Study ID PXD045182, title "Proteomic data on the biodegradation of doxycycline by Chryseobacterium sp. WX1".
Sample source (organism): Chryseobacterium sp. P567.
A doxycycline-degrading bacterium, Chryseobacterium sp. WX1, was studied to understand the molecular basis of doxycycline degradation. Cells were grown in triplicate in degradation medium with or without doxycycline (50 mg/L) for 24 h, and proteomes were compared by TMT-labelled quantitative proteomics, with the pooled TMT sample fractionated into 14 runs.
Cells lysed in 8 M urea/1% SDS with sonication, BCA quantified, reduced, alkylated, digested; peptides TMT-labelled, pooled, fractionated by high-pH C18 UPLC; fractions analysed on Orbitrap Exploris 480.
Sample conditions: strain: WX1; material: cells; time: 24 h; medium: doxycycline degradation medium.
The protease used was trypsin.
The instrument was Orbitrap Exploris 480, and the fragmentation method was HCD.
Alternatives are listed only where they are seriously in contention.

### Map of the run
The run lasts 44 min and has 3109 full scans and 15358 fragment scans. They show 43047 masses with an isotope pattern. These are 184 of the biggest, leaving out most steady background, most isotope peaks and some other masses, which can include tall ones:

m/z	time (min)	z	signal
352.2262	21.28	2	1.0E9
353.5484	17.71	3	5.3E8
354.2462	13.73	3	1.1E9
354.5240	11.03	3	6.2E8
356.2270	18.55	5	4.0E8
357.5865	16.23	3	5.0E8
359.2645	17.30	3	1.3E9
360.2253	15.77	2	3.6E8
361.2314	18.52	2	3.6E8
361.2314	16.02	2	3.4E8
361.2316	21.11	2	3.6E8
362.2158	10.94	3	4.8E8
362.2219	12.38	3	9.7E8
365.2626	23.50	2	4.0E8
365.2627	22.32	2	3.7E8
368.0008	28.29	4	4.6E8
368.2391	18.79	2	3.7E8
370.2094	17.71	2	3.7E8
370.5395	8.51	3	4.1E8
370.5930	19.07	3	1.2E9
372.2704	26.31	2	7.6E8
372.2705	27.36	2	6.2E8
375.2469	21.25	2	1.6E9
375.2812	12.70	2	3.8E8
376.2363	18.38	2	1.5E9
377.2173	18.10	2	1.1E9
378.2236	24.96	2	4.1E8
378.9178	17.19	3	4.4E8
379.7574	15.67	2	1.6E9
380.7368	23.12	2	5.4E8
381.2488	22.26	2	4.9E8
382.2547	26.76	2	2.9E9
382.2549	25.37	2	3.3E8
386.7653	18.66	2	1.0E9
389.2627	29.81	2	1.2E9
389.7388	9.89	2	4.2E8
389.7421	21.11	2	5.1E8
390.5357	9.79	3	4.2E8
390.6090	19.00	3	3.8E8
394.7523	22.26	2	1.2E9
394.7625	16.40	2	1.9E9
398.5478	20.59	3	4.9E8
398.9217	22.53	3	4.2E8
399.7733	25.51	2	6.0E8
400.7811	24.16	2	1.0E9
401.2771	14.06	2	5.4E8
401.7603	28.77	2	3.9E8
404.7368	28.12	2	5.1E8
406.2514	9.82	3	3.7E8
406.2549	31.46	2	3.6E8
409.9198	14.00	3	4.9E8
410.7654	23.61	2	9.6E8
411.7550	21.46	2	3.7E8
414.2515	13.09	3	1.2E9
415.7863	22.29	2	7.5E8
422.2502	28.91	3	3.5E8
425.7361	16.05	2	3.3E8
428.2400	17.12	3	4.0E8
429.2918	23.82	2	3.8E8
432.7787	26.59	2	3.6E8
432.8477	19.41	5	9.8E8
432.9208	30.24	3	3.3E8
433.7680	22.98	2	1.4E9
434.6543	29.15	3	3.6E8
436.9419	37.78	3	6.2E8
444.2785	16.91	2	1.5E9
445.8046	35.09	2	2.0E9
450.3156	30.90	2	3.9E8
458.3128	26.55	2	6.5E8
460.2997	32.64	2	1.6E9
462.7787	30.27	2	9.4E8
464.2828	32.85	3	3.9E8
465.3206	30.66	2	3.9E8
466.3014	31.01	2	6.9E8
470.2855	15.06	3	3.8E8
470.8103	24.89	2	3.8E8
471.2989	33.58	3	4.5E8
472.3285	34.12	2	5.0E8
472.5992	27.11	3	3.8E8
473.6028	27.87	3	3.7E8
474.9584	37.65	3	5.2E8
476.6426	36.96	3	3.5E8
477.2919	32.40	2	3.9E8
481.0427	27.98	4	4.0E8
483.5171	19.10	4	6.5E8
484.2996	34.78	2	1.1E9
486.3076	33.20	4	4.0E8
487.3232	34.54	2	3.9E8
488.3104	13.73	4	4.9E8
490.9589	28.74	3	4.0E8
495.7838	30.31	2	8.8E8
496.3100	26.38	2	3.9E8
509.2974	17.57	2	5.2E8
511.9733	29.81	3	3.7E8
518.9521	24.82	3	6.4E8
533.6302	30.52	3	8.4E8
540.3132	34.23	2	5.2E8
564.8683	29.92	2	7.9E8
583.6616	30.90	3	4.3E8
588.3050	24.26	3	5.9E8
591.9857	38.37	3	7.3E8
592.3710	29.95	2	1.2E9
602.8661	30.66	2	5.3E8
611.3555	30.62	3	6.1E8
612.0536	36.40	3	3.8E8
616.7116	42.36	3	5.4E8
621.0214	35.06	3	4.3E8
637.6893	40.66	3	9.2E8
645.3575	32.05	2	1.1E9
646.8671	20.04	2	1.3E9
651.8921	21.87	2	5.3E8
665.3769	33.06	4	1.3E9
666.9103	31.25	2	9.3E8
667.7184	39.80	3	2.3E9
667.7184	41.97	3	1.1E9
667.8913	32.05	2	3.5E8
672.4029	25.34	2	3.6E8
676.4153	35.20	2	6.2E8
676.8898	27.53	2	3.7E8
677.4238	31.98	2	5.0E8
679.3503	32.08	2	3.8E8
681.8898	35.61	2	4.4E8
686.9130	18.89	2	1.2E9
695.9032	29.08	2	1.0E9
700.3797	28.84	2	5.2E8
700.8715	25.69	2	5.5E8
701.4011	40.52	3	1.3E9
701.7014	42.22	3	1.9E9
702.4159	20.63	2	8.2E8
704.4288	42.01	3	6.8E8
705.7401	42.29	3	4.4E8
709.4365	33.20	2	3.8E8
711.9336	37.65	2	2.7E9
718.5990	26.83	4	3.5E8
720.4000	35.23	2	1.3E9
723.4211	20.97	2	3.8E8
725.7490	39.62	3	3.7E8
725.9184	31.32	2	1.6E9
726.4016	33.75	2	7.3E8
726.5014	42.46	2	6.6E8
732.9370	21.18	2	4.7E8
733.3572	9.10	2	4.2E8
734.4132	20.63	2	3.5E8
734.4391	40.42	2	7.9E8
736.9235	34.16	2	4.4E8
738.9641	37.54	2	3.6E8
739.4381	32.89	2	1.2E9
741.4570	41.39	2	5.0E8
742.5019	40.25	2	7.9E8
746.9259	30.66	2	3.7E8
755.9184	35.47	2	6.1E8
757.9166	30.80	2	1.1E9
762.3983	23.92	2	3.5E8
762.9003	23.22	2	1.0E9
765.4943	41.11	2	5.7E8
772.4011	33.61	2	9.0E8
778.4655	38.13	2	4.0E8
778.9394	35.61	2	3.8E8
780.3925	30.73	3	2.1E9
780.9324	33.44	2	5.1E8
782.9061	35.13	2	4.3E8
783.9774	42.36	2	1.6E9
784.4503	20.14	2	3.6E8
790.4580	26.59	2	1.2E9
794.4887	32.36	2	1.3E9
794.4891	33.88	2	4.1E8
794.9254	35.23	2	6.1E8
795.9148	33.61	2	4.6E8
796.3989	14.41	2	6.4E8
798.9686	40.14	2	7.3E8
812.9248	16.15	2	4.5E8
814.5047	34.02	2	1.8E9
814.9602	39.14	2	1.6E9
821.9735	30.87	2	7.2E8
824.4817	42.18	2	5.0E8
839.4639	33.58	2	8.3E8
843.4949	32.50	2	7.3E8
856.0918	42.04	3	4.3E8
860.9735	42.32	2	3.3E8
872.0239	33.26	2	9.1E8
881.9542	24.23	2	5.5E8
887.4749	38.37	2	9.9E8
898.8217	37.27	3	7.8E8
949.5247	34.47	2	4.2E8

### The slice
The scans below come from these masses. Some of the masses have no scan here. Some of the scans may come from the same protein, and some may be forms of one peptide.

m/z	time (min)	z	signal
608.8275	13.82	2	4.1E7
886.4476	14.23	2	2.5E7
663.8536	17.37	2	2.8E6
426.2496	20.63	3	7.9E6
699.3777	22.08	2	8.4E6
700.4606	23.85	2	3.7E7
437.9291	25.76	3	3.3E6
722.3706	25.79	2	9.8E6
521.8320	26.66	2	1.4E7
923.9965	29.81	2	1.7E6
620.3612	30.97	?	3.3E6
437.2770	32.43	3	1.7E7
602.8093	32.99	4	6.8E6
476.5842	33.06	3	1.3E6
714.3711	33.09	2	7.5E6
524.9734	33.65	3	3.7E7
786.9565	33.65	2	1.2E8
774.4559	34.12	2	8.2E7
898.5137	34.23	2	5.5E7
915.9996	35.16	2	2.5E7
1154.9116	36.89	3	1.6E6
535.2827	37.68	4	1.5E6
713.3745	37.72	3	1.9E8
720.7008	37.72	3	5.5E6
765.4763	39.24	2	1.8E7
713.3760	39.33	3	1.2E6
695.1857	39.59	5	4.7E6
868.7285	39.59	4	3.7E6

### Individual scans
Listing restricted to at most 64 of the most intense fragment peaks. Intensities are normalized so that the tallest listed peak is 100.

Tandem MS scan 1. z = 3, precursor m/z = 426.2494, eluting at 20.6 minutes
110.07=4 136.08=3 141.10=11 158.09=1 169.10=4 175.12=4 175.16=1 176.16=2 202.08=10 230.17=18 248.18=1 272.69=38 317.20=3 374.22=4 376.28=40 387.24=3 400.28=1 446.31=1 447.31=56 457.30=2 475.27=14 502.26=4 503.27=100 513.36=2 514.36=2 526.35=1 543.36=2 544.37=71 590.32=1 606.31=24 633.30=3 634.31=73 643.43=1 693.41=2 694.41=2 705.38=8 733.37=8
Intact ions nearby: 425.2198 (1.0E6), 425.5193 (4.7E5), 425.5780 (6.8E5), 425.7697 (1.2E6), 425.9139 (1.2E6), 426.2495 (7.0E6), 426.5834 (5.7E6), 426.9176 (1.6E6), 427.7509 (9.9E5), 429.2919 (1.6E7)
Proposed peptide: [+229.1629]-SGEMVPAK[+229.1629], probability 98%
Fragment ions:
141.10 int PA-CO
169.10 int PA
230.17 cleaved tag
272.69 y3 2+
317.20 b1
374.22 b2
376.28 y1
447.31 y2
475.27 a3
503.27 b3
526.35 y3-H2O
544.37 y3
606.31 a4
634.31 b4
643.43 y4
705.38 a5
733.37 b5

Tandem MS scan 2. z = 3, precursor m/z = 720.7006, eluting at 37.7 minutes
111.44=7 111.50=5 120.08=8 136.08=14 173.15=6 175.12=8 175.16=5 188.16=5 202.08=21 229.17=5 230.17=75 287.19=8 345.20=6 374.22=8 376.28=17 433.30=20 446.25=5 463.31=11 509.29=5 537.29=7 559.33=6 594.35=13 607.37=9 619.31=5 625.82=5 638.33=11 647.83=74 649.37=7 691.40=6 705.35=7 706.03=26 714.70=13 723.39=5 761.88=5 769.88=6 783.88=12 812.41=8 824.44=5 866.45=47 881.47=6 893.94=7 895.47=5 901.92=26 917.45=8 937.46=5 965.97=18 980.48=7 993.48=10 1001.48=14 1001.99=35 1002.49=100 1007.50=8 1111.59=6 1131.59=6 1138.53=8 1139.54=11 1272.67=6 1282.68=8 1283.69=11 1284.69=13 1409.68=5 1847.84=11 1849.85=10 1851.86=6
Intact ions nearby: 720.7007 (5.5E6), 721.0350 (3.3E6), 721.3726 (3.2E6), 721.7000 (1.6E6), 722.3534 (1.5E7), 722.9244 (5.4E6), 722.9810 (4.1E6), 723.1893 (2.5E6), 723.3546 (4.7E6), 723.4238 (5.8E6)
Proposed peptide: no reliable match

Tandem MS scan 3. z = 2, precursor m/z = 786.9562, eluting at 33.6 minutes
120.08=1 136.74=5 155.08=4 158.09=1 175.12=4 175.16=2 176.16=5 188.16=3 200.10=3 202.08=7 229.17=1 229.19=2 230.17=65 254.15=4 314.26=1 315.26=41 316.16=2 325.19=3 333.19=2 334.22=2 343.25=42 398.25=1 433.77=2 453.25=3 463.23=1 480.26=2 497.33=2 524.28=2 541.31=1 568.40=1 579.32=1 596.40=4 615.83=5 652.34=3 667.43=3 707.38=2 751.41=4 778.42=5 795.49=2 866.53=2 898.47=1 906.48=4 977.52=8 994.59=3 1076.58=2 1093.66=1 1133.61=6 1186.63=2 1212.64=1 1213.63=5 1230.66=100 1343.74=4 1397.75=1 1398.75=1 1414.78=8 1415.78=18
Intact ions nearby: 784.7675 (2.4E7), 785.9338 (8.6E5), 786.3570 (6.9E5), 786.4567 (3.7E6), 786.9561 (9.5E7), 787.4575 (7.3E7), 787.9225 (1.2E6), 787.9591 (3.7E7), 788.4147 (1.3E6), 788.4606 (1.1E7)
Proposed peptide: [+229.1629]-IPGVAQAQVFGTR, probability 99%
Fragment ions:
120.08 immonium F
155.08 int PG
158.09 y1-NH3
175.12 y1
200.10 int AQ
230.17 cleaved tag
254.15 int PGV
315.26 a1
316.16 y3-NH3
325.19 int PGVA
333.19 y3
343.25 b1
453.25 int PGVAQ
463.23 y4-NH3
480.26 y4
497.33 b3
524.28 int PGVAQA
568.40 a4
579.32 y5
596.40 b4
615.83 y12 2+
667.43 b5
707.38 y6
778.42 y7
795.49 b6
866.53 b7
906.48 y8
977.52 y9
994.59 b8
1076.58 y10
1093.66 b9
1133.61 y11
1212.64 y12-H2O
1213.63 y12-NH3
1230.66 y12

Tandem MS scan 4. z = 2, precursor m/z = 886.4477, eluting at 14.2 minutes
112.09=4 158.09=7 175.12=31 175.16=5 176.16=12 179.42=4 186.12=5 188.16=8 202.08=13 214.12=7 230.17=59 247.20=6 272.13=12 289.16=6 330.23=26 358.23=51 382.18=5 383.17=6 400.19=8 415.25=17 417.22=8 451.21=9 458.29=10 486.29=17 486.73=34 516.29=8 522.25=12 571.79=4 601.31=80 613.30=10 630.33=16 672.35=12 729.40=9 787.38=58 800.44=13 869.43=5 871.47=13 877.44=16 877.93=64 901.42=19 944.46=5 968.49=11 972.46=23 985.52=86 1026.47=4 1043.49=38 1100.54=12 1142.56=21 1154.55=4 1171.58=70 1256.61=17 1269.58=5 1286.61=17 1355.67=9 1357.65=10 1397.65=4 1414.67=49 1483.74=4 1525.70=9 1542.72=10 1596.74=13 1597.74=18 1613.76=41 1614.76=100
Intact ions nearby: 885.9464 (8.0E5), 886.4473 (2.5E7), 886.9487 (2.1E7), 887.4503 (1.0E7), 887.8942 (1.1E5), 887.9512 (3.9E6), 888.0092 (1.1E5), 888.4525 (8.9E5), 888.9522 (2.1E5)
Proposed peptide: [+229.1629]-QGADADNAAVNVQNR, probability 99%
Fragment ions:
112.09 immonium R-NH3
158.09 y1-NH3
175.12 y1
186.12 int VN-CO
214.12 int VN
230.17 cleaved tag
272.13 y2-NH3
289.16 y2
330.23 a1
358.23 b1
400.19 y3-NH3
415.25 b2
417.22 y3
458.29 a3
486.29 b3
516.29 y4
601.31 b4
613.30 y5-NH3
630.33 y5
672.35 b5
729.40 y6
787.38 b6
800.44 y7
871.47 y8
877.44 prec-H2O 2+
877.93 prec-NH3 2+
901.42 b7
944.46 a8
968.49 y9-NH3
972.46 b8
985.52 y9
1026.47 b9-NH3
1043.49 b9
1100.54 y10
1142.56 b10
1154.55 y11-NH3
1171.58 y11
1256.61 b11
1269.58 y12-NH3
1286.61 y12
1355.67 b12
1357.65 y13
1397.65 y14-NH3
1414.67 y14
1483.74 b13

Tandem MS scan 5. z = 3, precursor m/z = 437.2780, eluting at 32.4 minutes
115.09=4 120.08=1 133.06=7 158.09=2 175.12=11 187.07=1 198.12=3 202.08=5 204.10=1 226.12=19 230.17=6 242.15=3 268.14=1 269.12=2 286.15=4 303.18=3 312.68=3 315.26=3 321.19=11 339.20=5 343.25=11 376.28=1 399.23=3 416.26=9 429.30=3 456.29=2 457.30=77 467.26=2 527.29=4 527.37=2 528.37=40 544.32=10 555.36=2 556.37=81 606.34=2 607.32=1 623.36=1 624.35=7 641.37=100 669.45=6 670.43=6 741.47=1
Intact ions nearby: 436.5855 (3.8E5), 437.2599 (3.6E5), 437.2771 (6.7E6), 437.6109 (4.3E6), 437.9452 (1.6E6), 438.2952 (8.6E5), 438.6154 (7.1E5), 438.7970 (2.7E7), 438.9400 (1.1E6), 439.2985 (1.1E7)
Proposed peptide: [+229.1629]-INVIPQIQR, probability 99%
Fragment ions:
158.09 y1-NH3
175.12 y1
198.12 int PQ-CO
226.12 int PQ
230.17 cleaved tag
242.15 int QI
286.15 y2-NH3
303.18 y2
312.68 y5-NH3 2+
315.26 a1
321.19 y5 2+
339.20 int IPQ
343.25 b1
399.23 y3-NH3
416.26 y3
429.30 a2
457.30 b2
467.26 int PQIQ
527.29 y4-NH3
528.37 a3
544.32 y4
556.37 b3
624.35 y5-NH3
641.37 y5
669.45 b4

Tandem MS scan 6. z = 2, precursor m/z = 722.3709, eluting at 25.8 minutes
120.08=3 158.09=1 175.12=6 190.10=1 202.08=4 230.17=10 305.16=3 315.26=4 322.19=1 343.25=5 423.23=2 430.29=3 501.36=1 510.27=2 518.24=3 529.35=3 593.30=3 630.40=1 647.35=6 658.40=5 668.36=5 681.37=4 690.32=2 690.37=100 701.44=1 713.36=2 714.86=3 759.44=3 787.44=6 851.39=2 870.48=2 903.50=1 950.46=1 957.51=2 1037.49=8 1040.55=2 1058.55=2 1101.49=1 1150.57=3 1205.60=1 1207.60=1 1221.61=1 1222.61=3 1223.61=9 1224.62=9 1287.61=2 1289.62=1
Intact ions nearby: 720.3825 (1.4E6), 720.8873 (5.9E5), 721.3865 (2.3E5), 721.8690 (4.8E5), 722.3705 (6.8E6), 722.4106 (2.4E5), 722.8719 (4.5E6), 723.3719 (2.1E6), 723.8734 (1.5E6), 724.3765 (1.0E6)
Proposed peptide: [+229.1629]-LSVEEM[+15.9949]STFR, probability 99%
Fragment ions:
120.08 immonium F
158.09 y1-NH3
175.12 y1
230.17 cleaved tag
305.16 y2-NH3
315.26 a1
322.19 y2
343.25 b1
423.23 y3
430.29 b2
501.36 a3
510.27 y4
529.35 b3
593.30 y5-CH4SO
630.40 a4
658.40 b4
690.37 prec-CH4SO 2+
713.36 prec-H2O 2+
759.44 a5
787.44 b5
851.39 y7-CH4SO
870.48 b6-CH4SO
950.46 y8-CH4SO
957.51 b7-CH4SO
1037.49 y9-CH4SO
1058.55 b8-CH4SO
1101.49 y9

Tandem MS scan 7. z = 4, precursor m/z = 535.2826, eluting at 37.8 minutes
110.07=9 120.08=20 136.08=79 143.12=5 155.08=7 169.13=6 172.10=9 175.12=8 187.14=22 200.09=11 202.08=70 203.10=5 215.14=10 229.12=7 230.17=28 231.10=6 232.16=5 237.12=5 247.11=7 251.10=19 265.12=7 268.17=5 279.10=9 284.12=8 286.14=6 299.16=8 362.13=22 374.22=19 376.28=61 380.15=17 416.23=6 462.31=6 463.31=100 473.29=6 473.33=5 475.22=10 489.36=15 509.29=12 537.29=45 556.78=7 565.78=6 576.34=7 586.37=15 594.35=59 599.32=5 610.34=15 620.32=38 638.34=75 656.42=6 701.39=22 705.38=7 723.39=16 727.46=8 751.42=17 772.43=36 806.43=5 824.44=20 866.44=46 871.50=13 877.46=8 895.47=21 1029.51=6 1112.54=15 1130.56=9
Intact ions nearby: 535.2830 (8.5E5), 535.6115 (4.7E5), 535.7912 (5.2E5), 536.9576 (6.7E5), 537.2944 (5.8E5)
Proposed peptide: [+229.1629]-GSYTIDYTIATEMSK[+229.1629], probability 99%
Fragment ions:
136.08 immonium Y
187.14 int TI-CO
203.10 int TE-CO
215.14 int TI
229.12 int ID
230.17 cleaved tag
231.10 int TE
232.16 y2 2+
237.12 int YT-CO
247.11 int YT-H2O
251.10 int SY
265.12 int YT
279.10 int DY
362.13 int DYT-H2O
374.22 b2
376.28 y1
380.15 int DYT
463.31 y2
509.29 a3
537.29 b3
576.34 y3-H2O
594.35 y3
610.34 a4
620.32 b4-H2O
638.34 b4
705.38 y4-H2O
723.39 y4
751.42 b5
806.43 y5-H2O
824.44 y5
866.44 b6
877.46 y6-H2O
895.47 y6
1029.51 b7
1112.54 b8-H2O
1130.56 b8

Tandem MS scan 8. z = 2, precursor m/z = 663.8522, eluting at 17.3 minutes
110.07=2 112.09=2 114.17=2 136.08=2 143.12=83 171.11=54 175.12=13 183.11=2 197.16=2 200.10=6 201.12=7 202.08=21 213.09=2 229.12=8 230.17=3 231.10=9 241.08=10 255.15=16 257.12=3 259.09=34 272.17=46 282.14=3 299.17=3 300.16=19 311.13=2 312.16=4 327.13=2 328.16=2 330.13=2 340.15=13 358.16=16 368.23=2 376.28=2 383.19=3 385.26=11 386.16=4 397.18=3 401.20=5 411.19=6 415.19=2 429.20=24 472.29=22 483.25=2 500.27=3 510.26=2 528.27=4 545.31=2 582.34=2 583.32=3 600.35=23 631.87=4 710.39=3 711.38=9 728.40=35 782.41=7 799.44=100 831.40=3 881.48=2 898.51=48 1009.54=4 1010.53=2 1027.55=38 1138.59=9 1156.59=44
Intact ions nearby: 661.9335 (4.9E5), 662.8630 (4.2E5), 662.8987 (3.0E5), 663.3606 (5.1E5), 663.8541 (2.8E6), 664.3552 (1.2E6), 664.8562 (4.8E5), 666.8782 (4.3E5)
Proposed peptide: AVEEVAQQSLPR, probability 99%
Fragment ions:
112.09 immonium R-NH3
143.12 a2
171.11 b2
175.12 y1
183.11 int SL-H2O
200.10 int AQ
201.12 int SL
229.12 int VE
231.10 int EE-CO
241.08 int EE-H2O
255.15 y2-NH3
257.12 int QQ
259.09 int EE
272.17 y2
282.14 b3-H2O
299.17 int VAQ
300.16 b3
328.16 int AQQ
340.15 int VEE-H2O
358.16 int VEE
368.23 y3-NH3
385.26 y3
401.20 a4
411.19 b4-H2O
415.19 int AQQS
429.20 b4
472.29 y4
500.27 a5
528.27 b5
582.34 y5-H2O
583.32 y5-NH3
600.35 y5
710.39 y6-H2O
711.38 y6-NH3
728.40 y6
782.41 y7-NH3
799.44 y7
881.48 y8-NH3
898.51 y8
1009.54 y9-H2O
1010.53 y9-NH3
1027.55 y9
1138.59 y10-H2O
1156.59 y10

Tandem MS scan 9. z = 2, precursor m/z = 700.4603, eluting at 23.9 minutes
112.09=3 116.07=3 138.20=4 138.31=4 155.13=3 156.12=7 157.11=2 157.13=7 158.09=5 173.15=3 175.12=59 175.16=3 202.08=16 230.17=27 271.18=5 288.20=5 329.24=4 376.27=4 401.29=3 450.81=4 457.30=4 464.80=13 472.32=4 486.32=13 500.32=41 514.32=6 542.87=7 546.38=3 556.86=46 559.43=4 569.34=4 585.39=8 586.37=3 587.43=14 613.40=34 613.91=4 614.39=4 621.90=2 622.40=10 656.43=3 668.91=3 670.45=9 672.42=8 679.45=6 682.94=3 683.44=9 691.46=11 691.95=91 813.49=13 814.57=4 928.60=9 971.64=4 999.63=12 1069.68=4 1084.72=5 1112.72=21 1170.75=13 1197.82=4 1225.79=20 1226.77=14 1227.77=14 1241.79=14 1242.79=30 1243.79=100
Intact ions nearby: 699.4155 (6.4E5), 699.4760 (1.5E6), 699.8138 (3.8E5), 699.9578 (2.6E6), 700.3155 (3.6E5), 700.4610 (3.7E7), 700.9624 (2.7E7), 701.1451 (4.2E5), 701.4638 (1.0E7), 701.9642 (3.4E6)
Proposed peptide: [+229.1629]-K[+229.1629]INNALLR, probability 98%
Fragment ions:
112.09 immonium R-NH3
157.11 y1-H2O
158.09 y1-NH3
175.12 y1
230.17 cleaved tag
271.18 y2-NH3
288.20 y2
401.29 y3
464.80 b4 2+
472.32 y4
500.32 b5 2+
556.86 b6 2+
559.43 a1
569.34 y5-NH3
586.37 y5
587.43 b1
691.46 prec-H2O 2+
691.95 prec-NH3 2+
813.49 y7
928.60 b4
971.64 a5
999.63 b5
1084.72 a6
1112.72 b6
1197.82 a7
1225.79 b7

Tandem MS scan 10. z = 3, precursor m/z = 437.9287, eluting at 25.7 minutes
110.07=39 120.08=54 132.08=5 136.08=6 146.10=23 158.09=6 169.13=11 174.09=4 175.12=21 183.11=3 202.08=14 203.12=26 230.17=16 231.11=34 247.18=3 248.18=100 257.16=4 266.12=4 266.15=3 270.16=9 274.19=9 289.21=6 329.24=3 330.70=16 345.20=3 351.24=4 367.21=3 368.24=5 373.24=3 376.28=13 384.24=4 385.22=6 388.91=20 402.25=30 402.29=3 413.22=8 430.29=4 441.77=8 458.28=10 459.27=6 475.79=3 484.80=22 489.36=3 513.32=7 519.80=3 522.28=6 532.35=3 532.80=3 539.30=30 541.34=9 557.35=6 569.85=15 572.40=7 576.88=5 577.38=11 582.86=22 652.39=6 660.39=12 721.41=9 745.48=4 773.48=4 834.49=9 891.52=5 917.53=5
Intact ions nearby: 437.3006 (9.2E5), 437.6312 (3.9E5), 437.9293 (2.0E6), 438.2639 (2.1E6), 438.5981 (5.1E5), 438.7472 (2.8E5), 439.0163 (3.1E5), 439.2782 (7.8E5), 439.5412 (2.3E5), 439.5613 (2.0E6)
Proposed peptide: unassigned

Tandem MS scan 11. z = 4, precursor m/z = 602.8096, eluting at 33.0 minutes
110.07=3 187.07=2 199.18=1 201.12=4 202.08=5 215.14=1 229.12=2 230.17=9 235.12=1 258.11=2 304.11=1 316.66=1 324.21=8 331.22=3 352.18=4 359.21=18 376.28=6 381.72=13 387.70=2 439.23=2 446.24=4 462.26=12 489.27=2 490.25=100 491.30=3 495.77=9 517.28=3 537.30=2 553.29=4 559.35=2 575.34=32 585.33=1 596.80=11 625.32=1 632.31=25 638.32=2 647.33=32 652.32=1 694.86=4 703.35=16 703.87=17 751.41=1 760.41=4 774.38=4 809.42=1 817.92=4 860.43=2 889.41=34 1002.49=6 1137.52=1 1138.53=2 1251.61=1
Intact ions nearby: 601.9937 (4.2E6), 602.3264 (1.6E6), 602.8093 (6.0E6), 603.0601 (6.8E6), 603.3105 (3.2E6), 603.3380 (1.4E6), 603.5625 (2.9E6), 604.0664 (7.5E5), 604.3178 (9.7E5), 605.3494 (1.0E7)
Proposed peptide: [+229.1629]-TDADAADLLTSDIDDRDK[+229.1629], probability 99%
Fragment ions:
187.07 int DA
201.12 int DL-CO
215.14 int LT
229.12 int DL
230.17 cleaved tag
258.11 int ADA
304.11 int TSD
324.21 y3 2+
331.22 b1
376.28 y1
381.72 y4 2+
439.23 y5 2+
446.24 b2
491.30 y2
495.77 y6 2+
517.28 b3
553.29 y7 2+
596.80 y8 2+
632.31 b4
638.32 y9-H2O 2+
647.33 y9 2+
694.86 y10-H2O 2+
703.35 b5
703.87 y10 2+
751.41 y11-H2O 2+
760.41 y11 2+
774.38 b6
809.42 y12-NH3 2+
817.92 y12 2+
860.43 y5-NH3
889.41 b7
1002.49 b8

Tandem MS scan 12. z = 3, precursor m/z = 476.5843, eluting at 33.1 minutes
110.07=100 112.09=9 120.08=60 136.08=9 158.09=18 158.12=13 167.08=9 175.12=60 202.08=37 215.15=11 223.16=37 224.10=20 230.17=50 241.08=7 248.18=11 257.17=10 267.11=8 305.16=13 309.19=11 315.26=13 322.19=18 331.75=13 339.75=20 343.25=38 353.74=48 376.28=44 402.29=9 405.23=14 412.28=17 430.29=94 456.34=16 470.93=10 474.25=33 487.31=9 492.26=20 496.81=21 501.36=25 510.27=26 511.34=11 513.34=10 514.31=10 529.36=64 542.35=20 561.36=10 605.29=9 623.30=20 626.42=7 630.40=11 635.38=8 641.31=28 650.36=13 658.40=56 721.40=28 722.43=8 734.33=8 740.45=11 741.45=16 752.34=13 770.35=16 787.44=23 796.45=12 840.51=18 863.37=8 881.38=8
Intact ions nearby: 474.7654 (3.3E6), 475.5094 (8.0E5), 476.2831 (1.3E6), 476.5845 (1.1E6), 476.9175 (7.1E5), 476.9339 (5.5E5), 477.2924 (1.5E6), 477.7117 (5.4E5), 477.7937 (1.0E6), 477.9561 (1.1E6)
Against scan 6, this peptide measures about 16.00 Da lighter. The peaks in common include that scan's b1, b2, b3, b4, b5, y1, y2 and y4.
Proposed peptide: [+229.1629]-LSVEEMSTFR, probability 99%
Fragment ions:
112.09 immonium R-NH3
120.08 immonium F
158.09 y1-NH3
175.12 y1
230.17 cleaved tag
305.16 y2-NH3
315.26 a1
322.19 y2
343.25 b1
402.29 a2
405.23 y3-H2O
412.28 b2-H2O
430.29 b2
492.26 y4-H2O
501.36 a3
510.27 y4
511.34 b3-H2O
529.36 b3
623.30 y5-H2O
630.40 a4
641.31 y5
658.40 b4
752.34 y6-H2O
770.35 y6
787.44 b5
881.38 y7-H2O

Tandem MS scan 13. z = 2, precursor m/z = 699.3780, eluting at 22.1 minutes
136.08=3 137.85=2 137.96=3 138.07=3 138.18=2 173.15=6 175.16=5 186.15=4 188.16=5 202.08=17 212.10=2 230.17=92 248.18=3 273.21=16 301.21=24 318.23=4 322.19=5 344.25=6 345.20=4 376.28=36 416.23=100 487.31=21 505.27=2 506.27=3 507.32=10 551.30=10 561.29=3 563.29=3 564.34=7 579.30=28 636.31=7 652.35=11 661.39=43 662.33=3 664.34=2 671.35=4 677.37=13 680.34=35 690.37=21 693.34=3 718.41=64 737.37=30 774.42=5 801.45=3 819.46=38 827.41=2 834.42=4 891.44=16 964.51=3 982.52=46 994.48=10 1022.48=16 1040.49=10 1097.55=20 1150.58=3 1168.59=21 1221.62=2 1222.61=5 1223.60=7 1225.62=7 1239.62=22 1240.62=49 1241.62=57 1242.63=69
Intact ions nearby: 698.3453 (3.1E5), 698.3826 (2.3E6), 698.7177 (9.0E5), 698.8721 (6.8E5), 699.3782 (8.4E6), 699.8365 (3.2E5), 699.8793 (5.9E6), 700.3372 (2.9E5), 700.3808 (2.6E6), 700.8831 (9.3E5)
Proposed peptide: [+229.1629]-ADYTGPGMK[+229.1629], probability 99%
Fragment ions:
136.08 immonium Y
212.10 int GPG
230.17 cleaved tag
273.21 a1
301.21 b1
376.28 y1
416.23 b2
507.32 y2
551.30 a3
561.29 b3-H2O
564.34 y3
579.30 b3
652.35 a4
661.39 y4
662.33 b4-H2O
680.34 b4
690.37 prec-H2O 2+
718.41 y5
737.37 b5
801.45 y6-H2O
819.46 y6
834.42 b6
891.44 b7
964.51 y7-H2O
982.52 y7
994.48 a8
1022.48 b8
1097.55 y8

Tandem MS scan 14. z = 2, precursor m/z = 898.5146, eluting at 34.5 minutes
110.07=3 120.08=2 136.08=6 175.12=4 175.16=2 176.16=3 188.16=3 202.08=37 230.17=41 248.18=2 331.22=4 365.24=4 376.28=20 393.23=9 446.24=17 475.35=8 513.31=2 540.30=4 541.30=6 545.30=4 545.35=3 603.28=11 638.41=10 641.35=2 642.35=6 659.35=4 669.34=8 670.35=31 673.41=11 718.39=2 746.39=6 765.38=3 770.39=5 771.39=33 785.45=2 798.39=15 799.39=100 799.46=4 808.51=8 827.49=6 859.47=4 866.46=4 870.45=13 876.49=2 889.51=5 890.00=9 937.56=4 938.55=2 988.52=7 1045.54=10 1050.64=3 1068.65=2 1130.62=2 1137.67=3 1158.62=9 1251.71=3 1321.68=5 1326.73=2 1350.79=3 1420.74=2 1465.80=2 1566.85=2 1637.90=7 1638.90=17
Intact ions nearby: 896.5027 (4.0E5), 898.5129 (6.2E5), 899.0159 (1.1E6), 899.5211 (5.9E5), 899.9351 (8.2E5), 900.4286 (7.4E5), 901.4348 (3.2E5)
Proposed peptide: [+229.1629]-TDVNSLEGIYVK[+229.1629], probability 99%
Fragment ions:
136.08 immonium Y
230.17 cleaved tag
331.22 b1
376.28 y1
446.24 b2
475.35 y2
638.41 y3
641.35 b4-H2O
659.35 b4
718.39 a5
746.39 b5
808.51 y5
859.47 b6
889.51 prec-H2O 2+
890.00 prec-NH3 2+
937.56 y6
988.52 b7
1045.54 b8
1050.64 y7
1130.62 a9
1137.67 y8
1158.62 b9
1251.71 y9
1321.68 b10
1350.79 y10
1420.74 b11
1465.80 y11

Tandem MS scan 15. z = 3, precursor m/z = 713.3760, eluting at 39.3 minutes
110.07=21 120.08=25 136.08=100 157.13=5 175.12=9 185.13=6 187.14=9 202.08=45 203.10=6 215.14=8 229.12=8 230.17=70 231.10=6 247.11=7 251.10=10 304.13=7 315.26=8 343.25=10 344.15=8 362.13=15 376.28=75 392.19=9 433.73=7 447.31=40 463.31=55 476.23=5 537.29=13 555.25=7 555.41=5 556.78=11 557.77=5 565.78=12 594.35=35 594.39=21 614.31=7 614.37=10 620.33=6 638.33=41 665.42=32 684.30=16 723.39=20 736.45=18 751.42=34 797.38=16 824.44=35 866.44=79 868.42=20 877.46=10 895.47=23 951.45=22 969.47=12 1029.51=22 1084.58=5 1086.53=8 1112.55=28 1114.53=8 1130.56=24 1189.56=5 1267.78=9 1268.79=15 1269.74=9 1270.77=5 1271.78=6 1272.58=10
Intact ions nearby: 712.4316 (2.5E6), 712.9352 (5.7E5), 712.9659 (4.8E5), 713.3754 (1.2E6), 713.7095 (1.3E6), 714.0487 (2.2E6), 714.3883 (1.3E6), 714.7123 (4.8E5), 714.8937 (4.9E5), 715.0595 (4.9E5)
The same neutral mass as scan 7, at another charge, but 2 min later. Recurring here: scan 7's b7, b8, y1, y2, y3, y4, y5 and y6.
Proposed peptide: [+229.1629]-GSYTIDYTIATEMSK[+229.1629], probability 99%
Fragment ions:
136.08 immonium Y
157.13 int IA-CO
185.13 int IA
187.14 int TI-CO
203.10 int TE-CO
215.14 int TI
229.12 int ID
230.17 cleaved tag
231.10 int TE
251.10 int SY
376.28 y1
463.31 y2
537.29 b3
594.35 y3
620.33 b4-H2O
638.33 b4
723.39 y4
751.42 b5
824.44 y5
866.44 b6
877.46 y6-H2O
895.47 y6
1029.51 b7
1112.55 b8-H2O
1130.56 b8

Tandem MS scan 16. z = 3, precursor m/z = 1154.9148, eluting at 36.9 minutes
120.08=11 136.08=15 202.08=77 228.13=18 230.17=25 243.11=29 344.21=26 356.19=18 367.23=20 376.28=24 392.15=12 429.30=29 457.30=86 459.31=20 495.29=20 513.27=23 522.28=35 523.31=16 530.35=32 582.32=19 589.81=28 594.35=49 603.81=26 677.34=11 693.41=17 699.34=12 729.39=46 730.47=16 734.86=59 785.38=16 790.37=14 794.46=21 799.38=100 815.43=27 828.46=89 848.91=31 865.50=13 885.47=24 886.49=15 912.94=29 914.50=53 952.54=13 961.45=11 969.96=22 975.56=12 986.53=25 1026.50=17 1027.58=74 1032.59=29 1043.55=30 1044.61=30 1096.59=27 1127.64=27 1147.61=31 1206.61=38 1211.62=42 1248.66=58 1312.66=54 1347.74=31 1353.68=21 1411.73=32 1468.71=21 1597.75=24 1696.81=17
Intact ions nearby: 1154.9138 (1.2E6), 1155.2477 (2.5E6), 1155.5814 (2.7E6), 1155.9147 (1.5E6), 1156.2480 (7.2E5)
Proposed peptide: [+229.1629]-HQSFVGTGYFDEVQNIVTN[+0.9840]GSSATVAM[+15.9949]K[+229.1629], probability 90%
Fragment ions:
120.08 immonium F
136.08 immonium Y
228.13 int VQ
230.17 cleaved tag
243.11 int QN
356.19 b4-H2O 2+
367.23 b1
376.28 y1
392.15 int FDE
459.31 y2-CH4SO
495.29 b2
513.27 b8-H2O 2+
522.28 b8 2+
523.31 y2
530.35 y3-CH4SO
582.32 b3
594.35 y3
603.81 b9 2+
677.34 b10 2+
693.41 y4
729.39 b4
730.47 y5-CH4SO
734.86 b11 2+
790.37 b12-H2O 2+
794.46 y5
799.38 b12 2+
828.46 b5
848.91 b13 2+
865.50 y6
885.47 b6
912.94 b14 2+
952.54 y7
961.45 b15-NH3 2+
969.96 b15 2+
975.56 y8-CH4SO
986.53 b7
1026.50 b16 2+
1032.59 y9-CH4SO
1043.55 b8
1096.59 y9
1147.61 y10-CH4SO
1206.61 b9
1211.62 y10
1248.66 y11-CH4SO
1312.66 y11
1347.74 y12-CH4SO
1353.68 b10
1411.73 y12
1468.71 b11
1597.75 b12
1696.81 b13

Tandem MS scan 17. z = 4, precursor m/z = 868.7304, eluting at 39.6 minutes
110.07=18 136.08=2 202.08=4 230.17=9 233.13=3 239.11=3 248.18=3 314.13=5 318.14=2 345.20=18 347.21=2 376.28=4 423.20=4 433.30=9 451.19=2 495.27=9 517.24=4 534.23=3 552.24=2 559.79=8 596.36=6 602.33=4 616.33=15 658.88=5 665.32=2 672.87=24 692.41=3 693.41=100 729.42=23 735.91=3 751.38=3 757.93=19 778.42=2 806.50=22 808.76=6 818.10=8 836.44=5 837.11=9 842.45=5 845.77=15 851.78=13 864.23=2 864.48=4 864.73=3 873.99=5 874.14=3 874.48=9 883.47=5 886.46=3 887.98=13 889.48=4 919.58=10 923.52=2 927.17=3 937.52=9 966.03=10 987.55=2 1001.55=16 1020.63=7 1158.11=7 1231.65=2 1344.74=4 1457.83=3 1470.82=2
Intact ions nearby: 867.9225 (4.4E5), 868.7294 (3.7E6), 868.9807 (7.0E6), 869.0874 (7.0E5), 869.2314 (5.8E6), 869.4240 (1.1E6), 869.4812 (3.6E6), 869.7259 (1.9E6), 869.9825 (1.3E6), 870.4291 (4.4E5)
Proposed peptide: [+229.1629]-N[+0.9840]GDK[+229.1629]DELILGPYVGAPTDHTIIPYGK[+229.1629], probability 99%
Fragment ions:
110.07 immonium H
136.08 immonium Y
230.17 cleaved tag
239.11 int HT
314.13 int PTD
318.14 int GPY
345.20 b1
347.21 y4 2+
376.28 y1
433.30 y2
451.19 int PTDH
495.27 b5 2+
517.24 b3
552.24 int PTDHT
559.79 b6 2+
596.36 y3
602.33 int K[+229.1629]DE
616.33 b7 2+
665.32 int PTDHTI
672.87 b8 2+
693.41 y4
729.42 b9 2+
735.91 y11 2+
757.93 b10 2+
806.50 y5
818.10 b19 3+
851.78 b20 3+
864.23 prec-H2O 4+
864.48 prec-NH3 4+
864.73 prec-NH3 4+ isotope
887.98 b12 2+
889.48 b21 3+
919.58 y6
927.17 b22 3+
937.52 b13 2+
966.03 b14 2+
1001.55 b15 2+
1020.63 y7
1158.11 b18 2+
1231.65 b7
1344.74 b8
1457.83 b9
1470.82 y11

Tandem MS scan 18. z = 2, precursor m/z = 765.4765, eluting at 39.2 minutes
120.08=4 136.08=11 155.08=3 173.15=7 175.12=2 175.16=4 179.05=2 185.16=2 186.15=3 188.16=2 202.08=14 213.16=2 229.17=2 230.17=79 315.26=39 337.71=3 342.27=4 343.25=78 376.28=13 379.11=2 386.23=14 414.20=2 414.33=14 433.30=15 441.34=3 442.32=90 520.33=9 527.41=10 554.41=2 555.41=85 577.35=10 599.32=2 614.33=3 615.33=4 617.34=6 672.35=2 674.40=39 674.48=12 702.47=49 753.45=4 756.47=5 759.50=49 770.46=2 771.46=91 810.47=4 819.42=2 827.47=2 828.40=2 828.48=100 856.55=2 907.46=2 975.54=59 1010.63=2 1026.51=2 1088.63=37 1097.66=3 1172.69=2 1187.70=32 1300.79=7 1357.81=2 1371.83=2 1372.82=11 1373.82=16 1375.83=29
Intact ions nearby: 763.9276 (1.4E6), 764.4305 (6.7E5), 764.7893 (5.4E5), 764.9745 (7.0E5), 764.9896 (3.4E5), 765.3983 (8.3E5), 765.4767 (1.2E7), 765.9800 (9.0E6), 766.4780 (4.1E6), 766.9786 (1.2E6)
Proposed peptide: [+229.1629]-IVLFGPPGSGK[+229.1629], probability 99%
Fragment ions:
120.08 immonium F
155.08 int GP
185.16 int VL-CO
213.16 int VL
230.17 cleaved tag
315.26 a1
337.71 y5 2+
343.25 b1
376.28 y1
386.23 y6 2+
414.33 a2
433.30 y2
442.32 b2
520.33 y3
527.41 a3
555.41 b3
577.35 y4
674.40 y5
674.48 a4
702.47 b4
753.45 y6-H2O
756.47 prec-H2O 2+
759.50 b5
771.46 y6
810.47 y7-H2O
828.48 y7
856.55 b6
975.54 y8
1010.63 b8
1088.63 y9
1097.66 b9
1187.70 y10

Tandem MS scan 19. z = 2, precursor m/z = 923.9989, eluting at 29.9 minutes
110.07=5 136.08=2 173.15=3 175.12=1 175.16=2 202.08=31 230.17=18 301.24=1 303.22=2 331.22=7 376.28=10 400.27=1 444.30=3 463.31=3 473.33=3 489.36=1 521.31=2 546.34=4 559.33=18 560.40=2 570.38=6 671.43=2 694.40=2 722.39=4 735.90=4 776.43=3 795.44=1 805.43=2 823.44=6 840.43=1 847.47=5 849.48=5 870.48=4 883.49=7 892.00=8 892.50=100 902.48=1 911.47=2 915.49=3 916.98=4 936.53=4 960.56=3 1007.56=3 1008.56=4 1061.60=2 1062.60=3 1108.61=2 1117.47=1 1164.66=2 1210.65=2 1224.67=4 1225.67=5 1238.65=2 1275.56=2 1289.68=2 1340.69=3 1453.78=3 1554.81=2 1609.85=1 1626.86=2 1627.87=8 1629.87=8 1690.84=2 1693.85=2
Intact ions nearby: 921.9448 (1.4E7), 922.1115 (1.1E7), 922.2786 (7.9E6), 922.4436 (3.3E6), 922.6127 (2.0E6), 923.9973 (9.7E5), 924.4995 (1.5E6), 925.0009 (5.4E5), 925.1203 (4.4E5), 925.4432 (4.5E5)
Proposed peptide: [+229.1629]-TIDYTIATEM[+15.9949]SK[+229.1629], probability 99%
Fragment ions:
136.08 immonium Y
230.17 cleaved tag
303.22 a1
331.22 b1
376.28 y1
444.30 b2
463.31 y2
546.34 y3-CH4SO
559.33 b3
694.40 a4
722.39 b4
776.43 y5-CH4SO
795.44 a5
805.43 b5-H2O
823.44 b5
840.43 y5
847.47 y6-CH4SO
892.00 prec-CH4SO 2+
911.47 y6
915.49 prec-NH3 2+
936.53 b6
960.56 y7-CH4SO
1007.56 b7
1008.56 b7 isotope
1061.60 y8-CH4SO
1108.61 b8
1224.67 y9-CH4SO
1225.67 y9-CH4SO isotope

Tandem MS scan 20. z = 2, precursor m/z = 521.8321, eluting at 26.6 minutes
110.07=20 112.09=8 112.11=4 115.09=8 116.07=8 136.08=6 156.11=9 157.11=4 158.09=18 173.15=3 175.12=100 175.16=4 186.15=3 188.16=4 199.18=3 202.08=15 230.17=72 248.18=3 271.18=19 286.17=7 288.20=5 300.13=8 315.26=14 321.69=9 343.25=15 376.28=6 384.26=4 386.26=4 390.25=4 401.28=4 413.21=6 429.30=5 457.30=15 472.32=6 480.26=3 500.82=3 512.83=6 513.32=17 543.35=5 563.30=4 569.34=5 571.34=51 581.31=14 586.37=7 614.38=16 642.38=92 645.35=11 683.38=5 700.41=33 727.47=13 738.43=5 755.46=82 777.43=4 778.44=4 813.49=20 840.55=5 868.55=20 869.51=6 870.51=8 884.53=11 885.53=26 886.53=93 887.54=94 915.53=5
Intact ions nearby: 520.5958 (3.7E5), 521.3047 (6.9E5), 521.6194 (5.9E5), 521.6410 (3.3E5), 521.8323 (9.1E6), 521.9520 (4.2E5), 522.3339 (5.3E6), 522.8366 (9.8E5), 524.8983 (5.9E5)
Relative to scan 9, the neutral mass is about 357.26 Da lighter. Recurring here: that scan's y1, y2, y3, y4 and y5. Moved by the same mass: that scan's b4 to 571.34 (b3 here), b5 to 642.38 (b4 here), b6 to 755.46 (b5 here), b7 to 868.55 (b6 here).
Proposed peptide: [+229.1629]-INNALLR, probability 99%
Fragment ions:
112.09 immonium R-NH3
157.11 y1-H2O
158.09 y1-NH3
175.12 y1
230.17 cleaved tag
271.18 y2-NH3
288.20 y2
300.13 int NNA
315.26 a1
343.25 b1
384.26 y3-NH3
401.28 y3
413.21 int NNAL
429.30 a2
457.30 b2
472.32 y4
512.83 prec-H2O 2+
513.32 prec-NH3 2+
543.35 a3
569.34 y5-NH3
571.34 b3
586.37 y5
614.38 a4
642.38 b4
683.38 y6-NH3
700.41 y6
727.47 a5
738.43 b5-NH3
755.46 b5
840.55 a6
868.55 b6

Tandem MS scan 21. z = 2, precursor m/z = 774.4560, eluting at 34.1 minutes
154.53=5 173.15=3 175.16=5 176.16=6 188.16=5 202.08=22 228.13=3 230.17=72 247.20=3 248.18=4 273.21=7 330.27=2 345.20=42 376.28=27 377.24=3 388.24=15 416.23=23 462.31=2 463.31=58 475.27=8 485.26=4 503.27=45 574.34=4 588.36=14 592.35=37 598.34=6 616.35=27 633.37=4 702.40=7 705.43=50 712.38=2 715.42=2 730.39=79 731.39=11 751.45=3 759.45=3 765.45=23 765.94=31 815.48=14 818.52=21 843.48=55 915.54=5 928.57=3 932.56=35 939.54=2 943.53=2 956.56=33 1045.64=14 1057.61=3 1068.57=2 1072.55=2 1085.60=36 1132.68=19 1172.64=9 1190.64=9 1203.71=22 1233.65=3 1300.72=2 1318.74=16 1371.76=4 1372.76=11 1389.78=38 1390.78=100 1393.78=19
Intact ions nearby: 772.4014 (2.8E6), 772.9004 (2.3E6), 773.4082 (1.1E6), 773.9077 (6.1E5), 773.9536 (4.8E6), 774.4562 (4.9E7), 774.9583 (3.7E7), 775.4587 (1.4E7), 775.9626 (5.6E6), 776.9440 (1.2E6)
Proposed peptide: [+229.1629]-DASLNILESK[+229.1629], probability 99%
Fragment ions:
228.13 int LN
230.17 cleaved tag
345.20 b1
376.28 y1
388.24 a2
416.23 b2
463.31 y2
475.27 a3
485.26 b3-H2O
503.27 b3
574.34 y3-H2O
588.36 a4
592.35 y3
598.34 b4-H2O
616.35 b4
702.40 a5
705.43 y4
712.38 b5-H2O
730.39 b5
765.45 prec-H2O 2+
765.94 prec-NH3 2+
815.48 a6
818.52 y5
843.48 b6
915.54 y6-NH3
928.57 a7
932.56 y6
939.54 b7-NH3
956.56 b7
1045.64 y7
1057.61 a8
1068.57 b8-NH3
1085.60 b8
1132.68 y8
1172.64 b9
1203.71 y9

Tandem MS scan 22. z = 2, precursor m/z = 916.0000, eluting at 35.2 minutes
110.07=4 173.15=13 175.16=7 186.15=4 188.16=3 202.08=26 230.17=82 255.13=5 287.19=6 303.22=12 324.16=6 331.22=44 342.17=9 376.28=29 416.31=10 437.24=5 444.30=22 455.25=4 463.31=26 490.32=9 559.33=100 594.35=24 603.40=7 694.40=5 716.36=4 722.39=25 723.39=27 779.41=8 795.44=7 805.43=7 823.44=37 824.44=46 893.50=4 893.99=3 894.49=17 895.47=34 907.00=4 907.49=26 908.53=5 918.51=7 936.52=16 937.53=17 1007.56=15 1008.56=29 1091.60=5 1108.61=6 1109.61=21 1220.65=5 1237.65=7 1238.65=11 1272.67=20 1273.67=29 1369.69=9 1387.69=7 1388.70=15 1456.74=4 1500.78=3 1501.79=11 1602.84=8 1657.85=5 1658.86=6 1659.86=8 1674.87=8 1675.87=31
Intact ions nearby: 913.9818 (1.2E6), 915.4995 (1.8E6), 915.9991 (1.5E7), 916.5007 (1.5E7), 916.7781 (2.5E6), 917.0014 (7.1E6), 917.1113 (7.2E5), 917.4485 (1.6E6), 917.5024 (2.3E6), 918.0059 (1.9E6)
Compared with scan 19, the neutral mass is about 16.00 Da lighter. The peaks in common include scan 19's b3, b4, b5, b6, b7, b8, y1 and y2. Shifted by that mass: scan 19's y5 to 824.44, y6 to 895.47.
Proposed peptide: [+229.1629]-TIDYTIATEMSK[+229.1629], probability 99%
Fragment ions:
230.17 cleaved tag
303.22 a1
331.22 b1
376.28 y1
416.31 a2
444.30 b2
463.31 y2
559.33 b3
594.35 y3
694.40 a4
722.39 b4
723.39 y4
795.44 a5
805.43 b5-H2O
823.44 b5
824.44 y5
895.47 y6
907.00 prec-H2O 2+
907.49 prec-NH3 2+
908.53 a6
918.51 b6-H2O
936.52 b6
937.53 b6 isotope
1007.56 b7
1008.56 y7
1091.60 y8-H2O
1108.61 b8
1109.61 y8
1237.65 b9
1272.67 y9
1273.67 y9 isotope
1369.69 y10-H2O
1387.69 y10
1500.78 y11

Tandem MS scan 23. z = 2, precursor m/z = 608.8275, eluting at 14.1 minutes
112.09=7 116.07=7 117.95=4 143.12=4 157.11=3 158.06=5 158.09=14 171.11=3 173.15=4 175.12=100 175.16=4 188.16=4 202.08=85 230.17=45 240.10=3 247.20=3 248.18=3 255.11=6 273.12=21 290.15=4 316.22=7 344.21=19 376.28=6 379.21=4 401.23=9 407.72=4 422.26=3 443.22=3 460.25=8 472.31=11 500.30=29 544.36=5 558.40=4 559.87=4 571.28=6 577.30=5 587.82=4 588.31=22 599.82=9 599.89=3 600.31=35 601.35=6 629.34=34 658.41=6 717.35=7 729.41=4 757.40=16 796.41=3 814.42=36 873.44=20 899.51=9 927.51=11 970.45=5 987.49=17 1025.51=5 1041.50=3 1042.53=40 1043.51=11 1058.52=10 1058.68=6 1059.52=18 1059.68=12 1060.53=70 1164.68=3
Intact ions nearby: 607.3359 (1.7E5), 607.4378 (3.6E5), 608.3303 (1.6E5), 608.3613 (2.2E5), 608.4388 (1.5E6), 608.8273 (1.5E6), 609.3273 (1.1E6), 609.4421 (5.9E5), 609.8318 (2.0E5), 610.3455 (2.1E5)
Proposed peptide: [+229.1629]-NGVEQGIDR, probability 99%
Fragment ions:
112.09 immonium R-NH3
143.12 int GI-CO
157.11 y1-H2O
158.09 y1-NH3
171.11 int GI
175.12 y1
230.17 cleaved tag
273.12 y2-NH3
290.15 y2
316.22 a1
344.21 b1
401.23 b2
443.22 y4-NH3
460.25 y4
472.31 a3
500.30 b3
571.28 y5-NH3
588.31 y5
599.82 prec-H2O 2+
600.31 prec-NH3 2+
601.35 a4
629.34 b4
717.35 y6
729.41 a5
757.40 b5
796.41 b6-H2O
814.42 b6
873.44 y8
899.51 a7
927.51 b7
1025.51 b8-NH3
1042.53 b8

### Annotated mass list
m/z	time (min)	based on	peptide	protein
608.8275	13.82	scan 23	[+229.1629]-NGVEQGIDR	aceA
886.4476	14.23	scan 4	[+229.1629]-QGADADNAAVNVQNR	Efflux RND transporter permease subunit (A0A411DK92)
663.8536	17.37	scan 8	AVEEVAQQSLPR	Efflux RND transporter permease subunit (A0A411DK92)
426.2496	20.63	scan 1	[+229.1629]-SGEMVPAK[+229.1629]	Efflux RND transporter permease subunit (A0A411DK92)
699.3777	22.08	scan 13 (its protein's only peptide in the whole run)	[+229.1629]-ADYTGPGMK[+229.1629]	DoxX family protein (A0A411DMF0) (rests on one peptide)
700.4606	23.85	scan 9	[+229.1629]-K[+229.1629]INNALLR	aceA
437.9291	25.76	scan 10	no label	-
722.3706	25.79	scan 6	[+229.1629]-LSVEEM[+15.9949]STFR	aceA
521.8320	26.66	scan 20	[+229.1629]-INNALLR	aceA
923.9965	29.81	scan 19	[+229.1629]-TIDYTIATEM[+15.9949]SK[+229.1629]	aceA
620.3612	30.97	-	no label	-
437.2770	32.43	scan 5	[+229.1629]-INVIPQIQR	Efflux RND transporter permease subunit (A0A411DK92)
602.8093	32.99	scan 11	[+229.1629]-TDADAADLLTSDIDDRDK[+229.1629]	aceA
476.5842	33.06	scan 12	[+229.1629]-LSVEEMSTFR	aceA
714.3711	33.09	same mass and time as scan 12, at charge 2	[+229.1629]-LSVEEMSTFR	aceA
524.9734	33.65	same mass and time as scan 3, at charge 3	[+229.1629]-IPGVAQAQVFGTR	Efflux RND transporter permease subunit (A0A411DK92)
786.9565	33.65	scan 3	[+229.1629]-IPGVAQAQVFGTR	Efflux RND transporter permease subunit (A0A411DK92)
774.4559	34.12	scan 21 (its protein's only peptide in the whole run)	[+229.1629]-DASLNILESK[+229.1629]	Rrf2 family transcriptional regulator (A0A411DLW6) (rests on one peptide)
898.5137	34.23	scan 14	[+229.1629]-TDVNSLEGIYVK[+229.1629]	Efflux RND transporter permease subunit (A0A411DK92)
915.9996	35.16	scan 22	[+229.1629]-TIDYTIATEMSK[+229.1629]	aceA
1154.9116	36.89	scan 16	[+229.1629]-HQSFVGTGYFDEVQNIVTN[+0.9840]GSSATVAM[+15.9949]K[+229.1629]	aceA
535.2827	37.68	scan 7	[+229.1629]-GSYTIDYTIATEMSK[+229.1629]	aceA
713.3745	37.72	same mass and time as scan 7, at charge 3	[+229.1629]-GSYTIDYTIATEMSK[+229.1629]	aceA
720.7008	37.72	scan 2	no label	-
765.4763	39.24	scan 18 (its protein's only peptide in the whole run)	[+229.1629]-IVLFGPPGSGK[+229.1629]	adk (rests on one peptide)
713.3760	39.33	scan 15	[+229.1629]-GSYTIDYTIATEMSK[+229.1629]	aceA
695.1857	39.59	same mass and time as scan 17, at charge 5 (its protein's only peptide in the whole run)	[+229.1629]-N[+0.9840]GDK[+229.1629]DELILGPYVGAPTDHTIIPYGK[+229.1629]	GAF domain-containing protein (A0A1Z3VXK0) (rests on one peptide)
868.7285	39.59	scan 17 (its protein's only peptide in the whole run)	[+229.1629]-N[+0.9840]GDK[+229.1629]DELILGPYVGAPTDHTIIPYGK[+229.1629]	GAF domain-containing protein (A0A1Z3VXK0) (rests on one peptide)

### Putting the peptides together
- Scans 1, 3, 4, 5, 8 and 14: 6 peptides of Efflux RND transporter permease subunit (EU348_06050, A0A411DK92, Chryseobacterium indologenes). These scans cover residues 96-110, 161-182, 783-794, 797-804 and 845-856 of its 1060 residues.
- Scans 6, 7, 9, 11, 12, 15, 16, 19, 20, 22 and 23: 8 peptides of Isocitrate lyase (aceA, A0A411DK10, Chryseobacterium indologenes). These scans cover residues 38-52, 121-128, 226-243, 260-268, 321-330 and 390-417 of its 426 residues.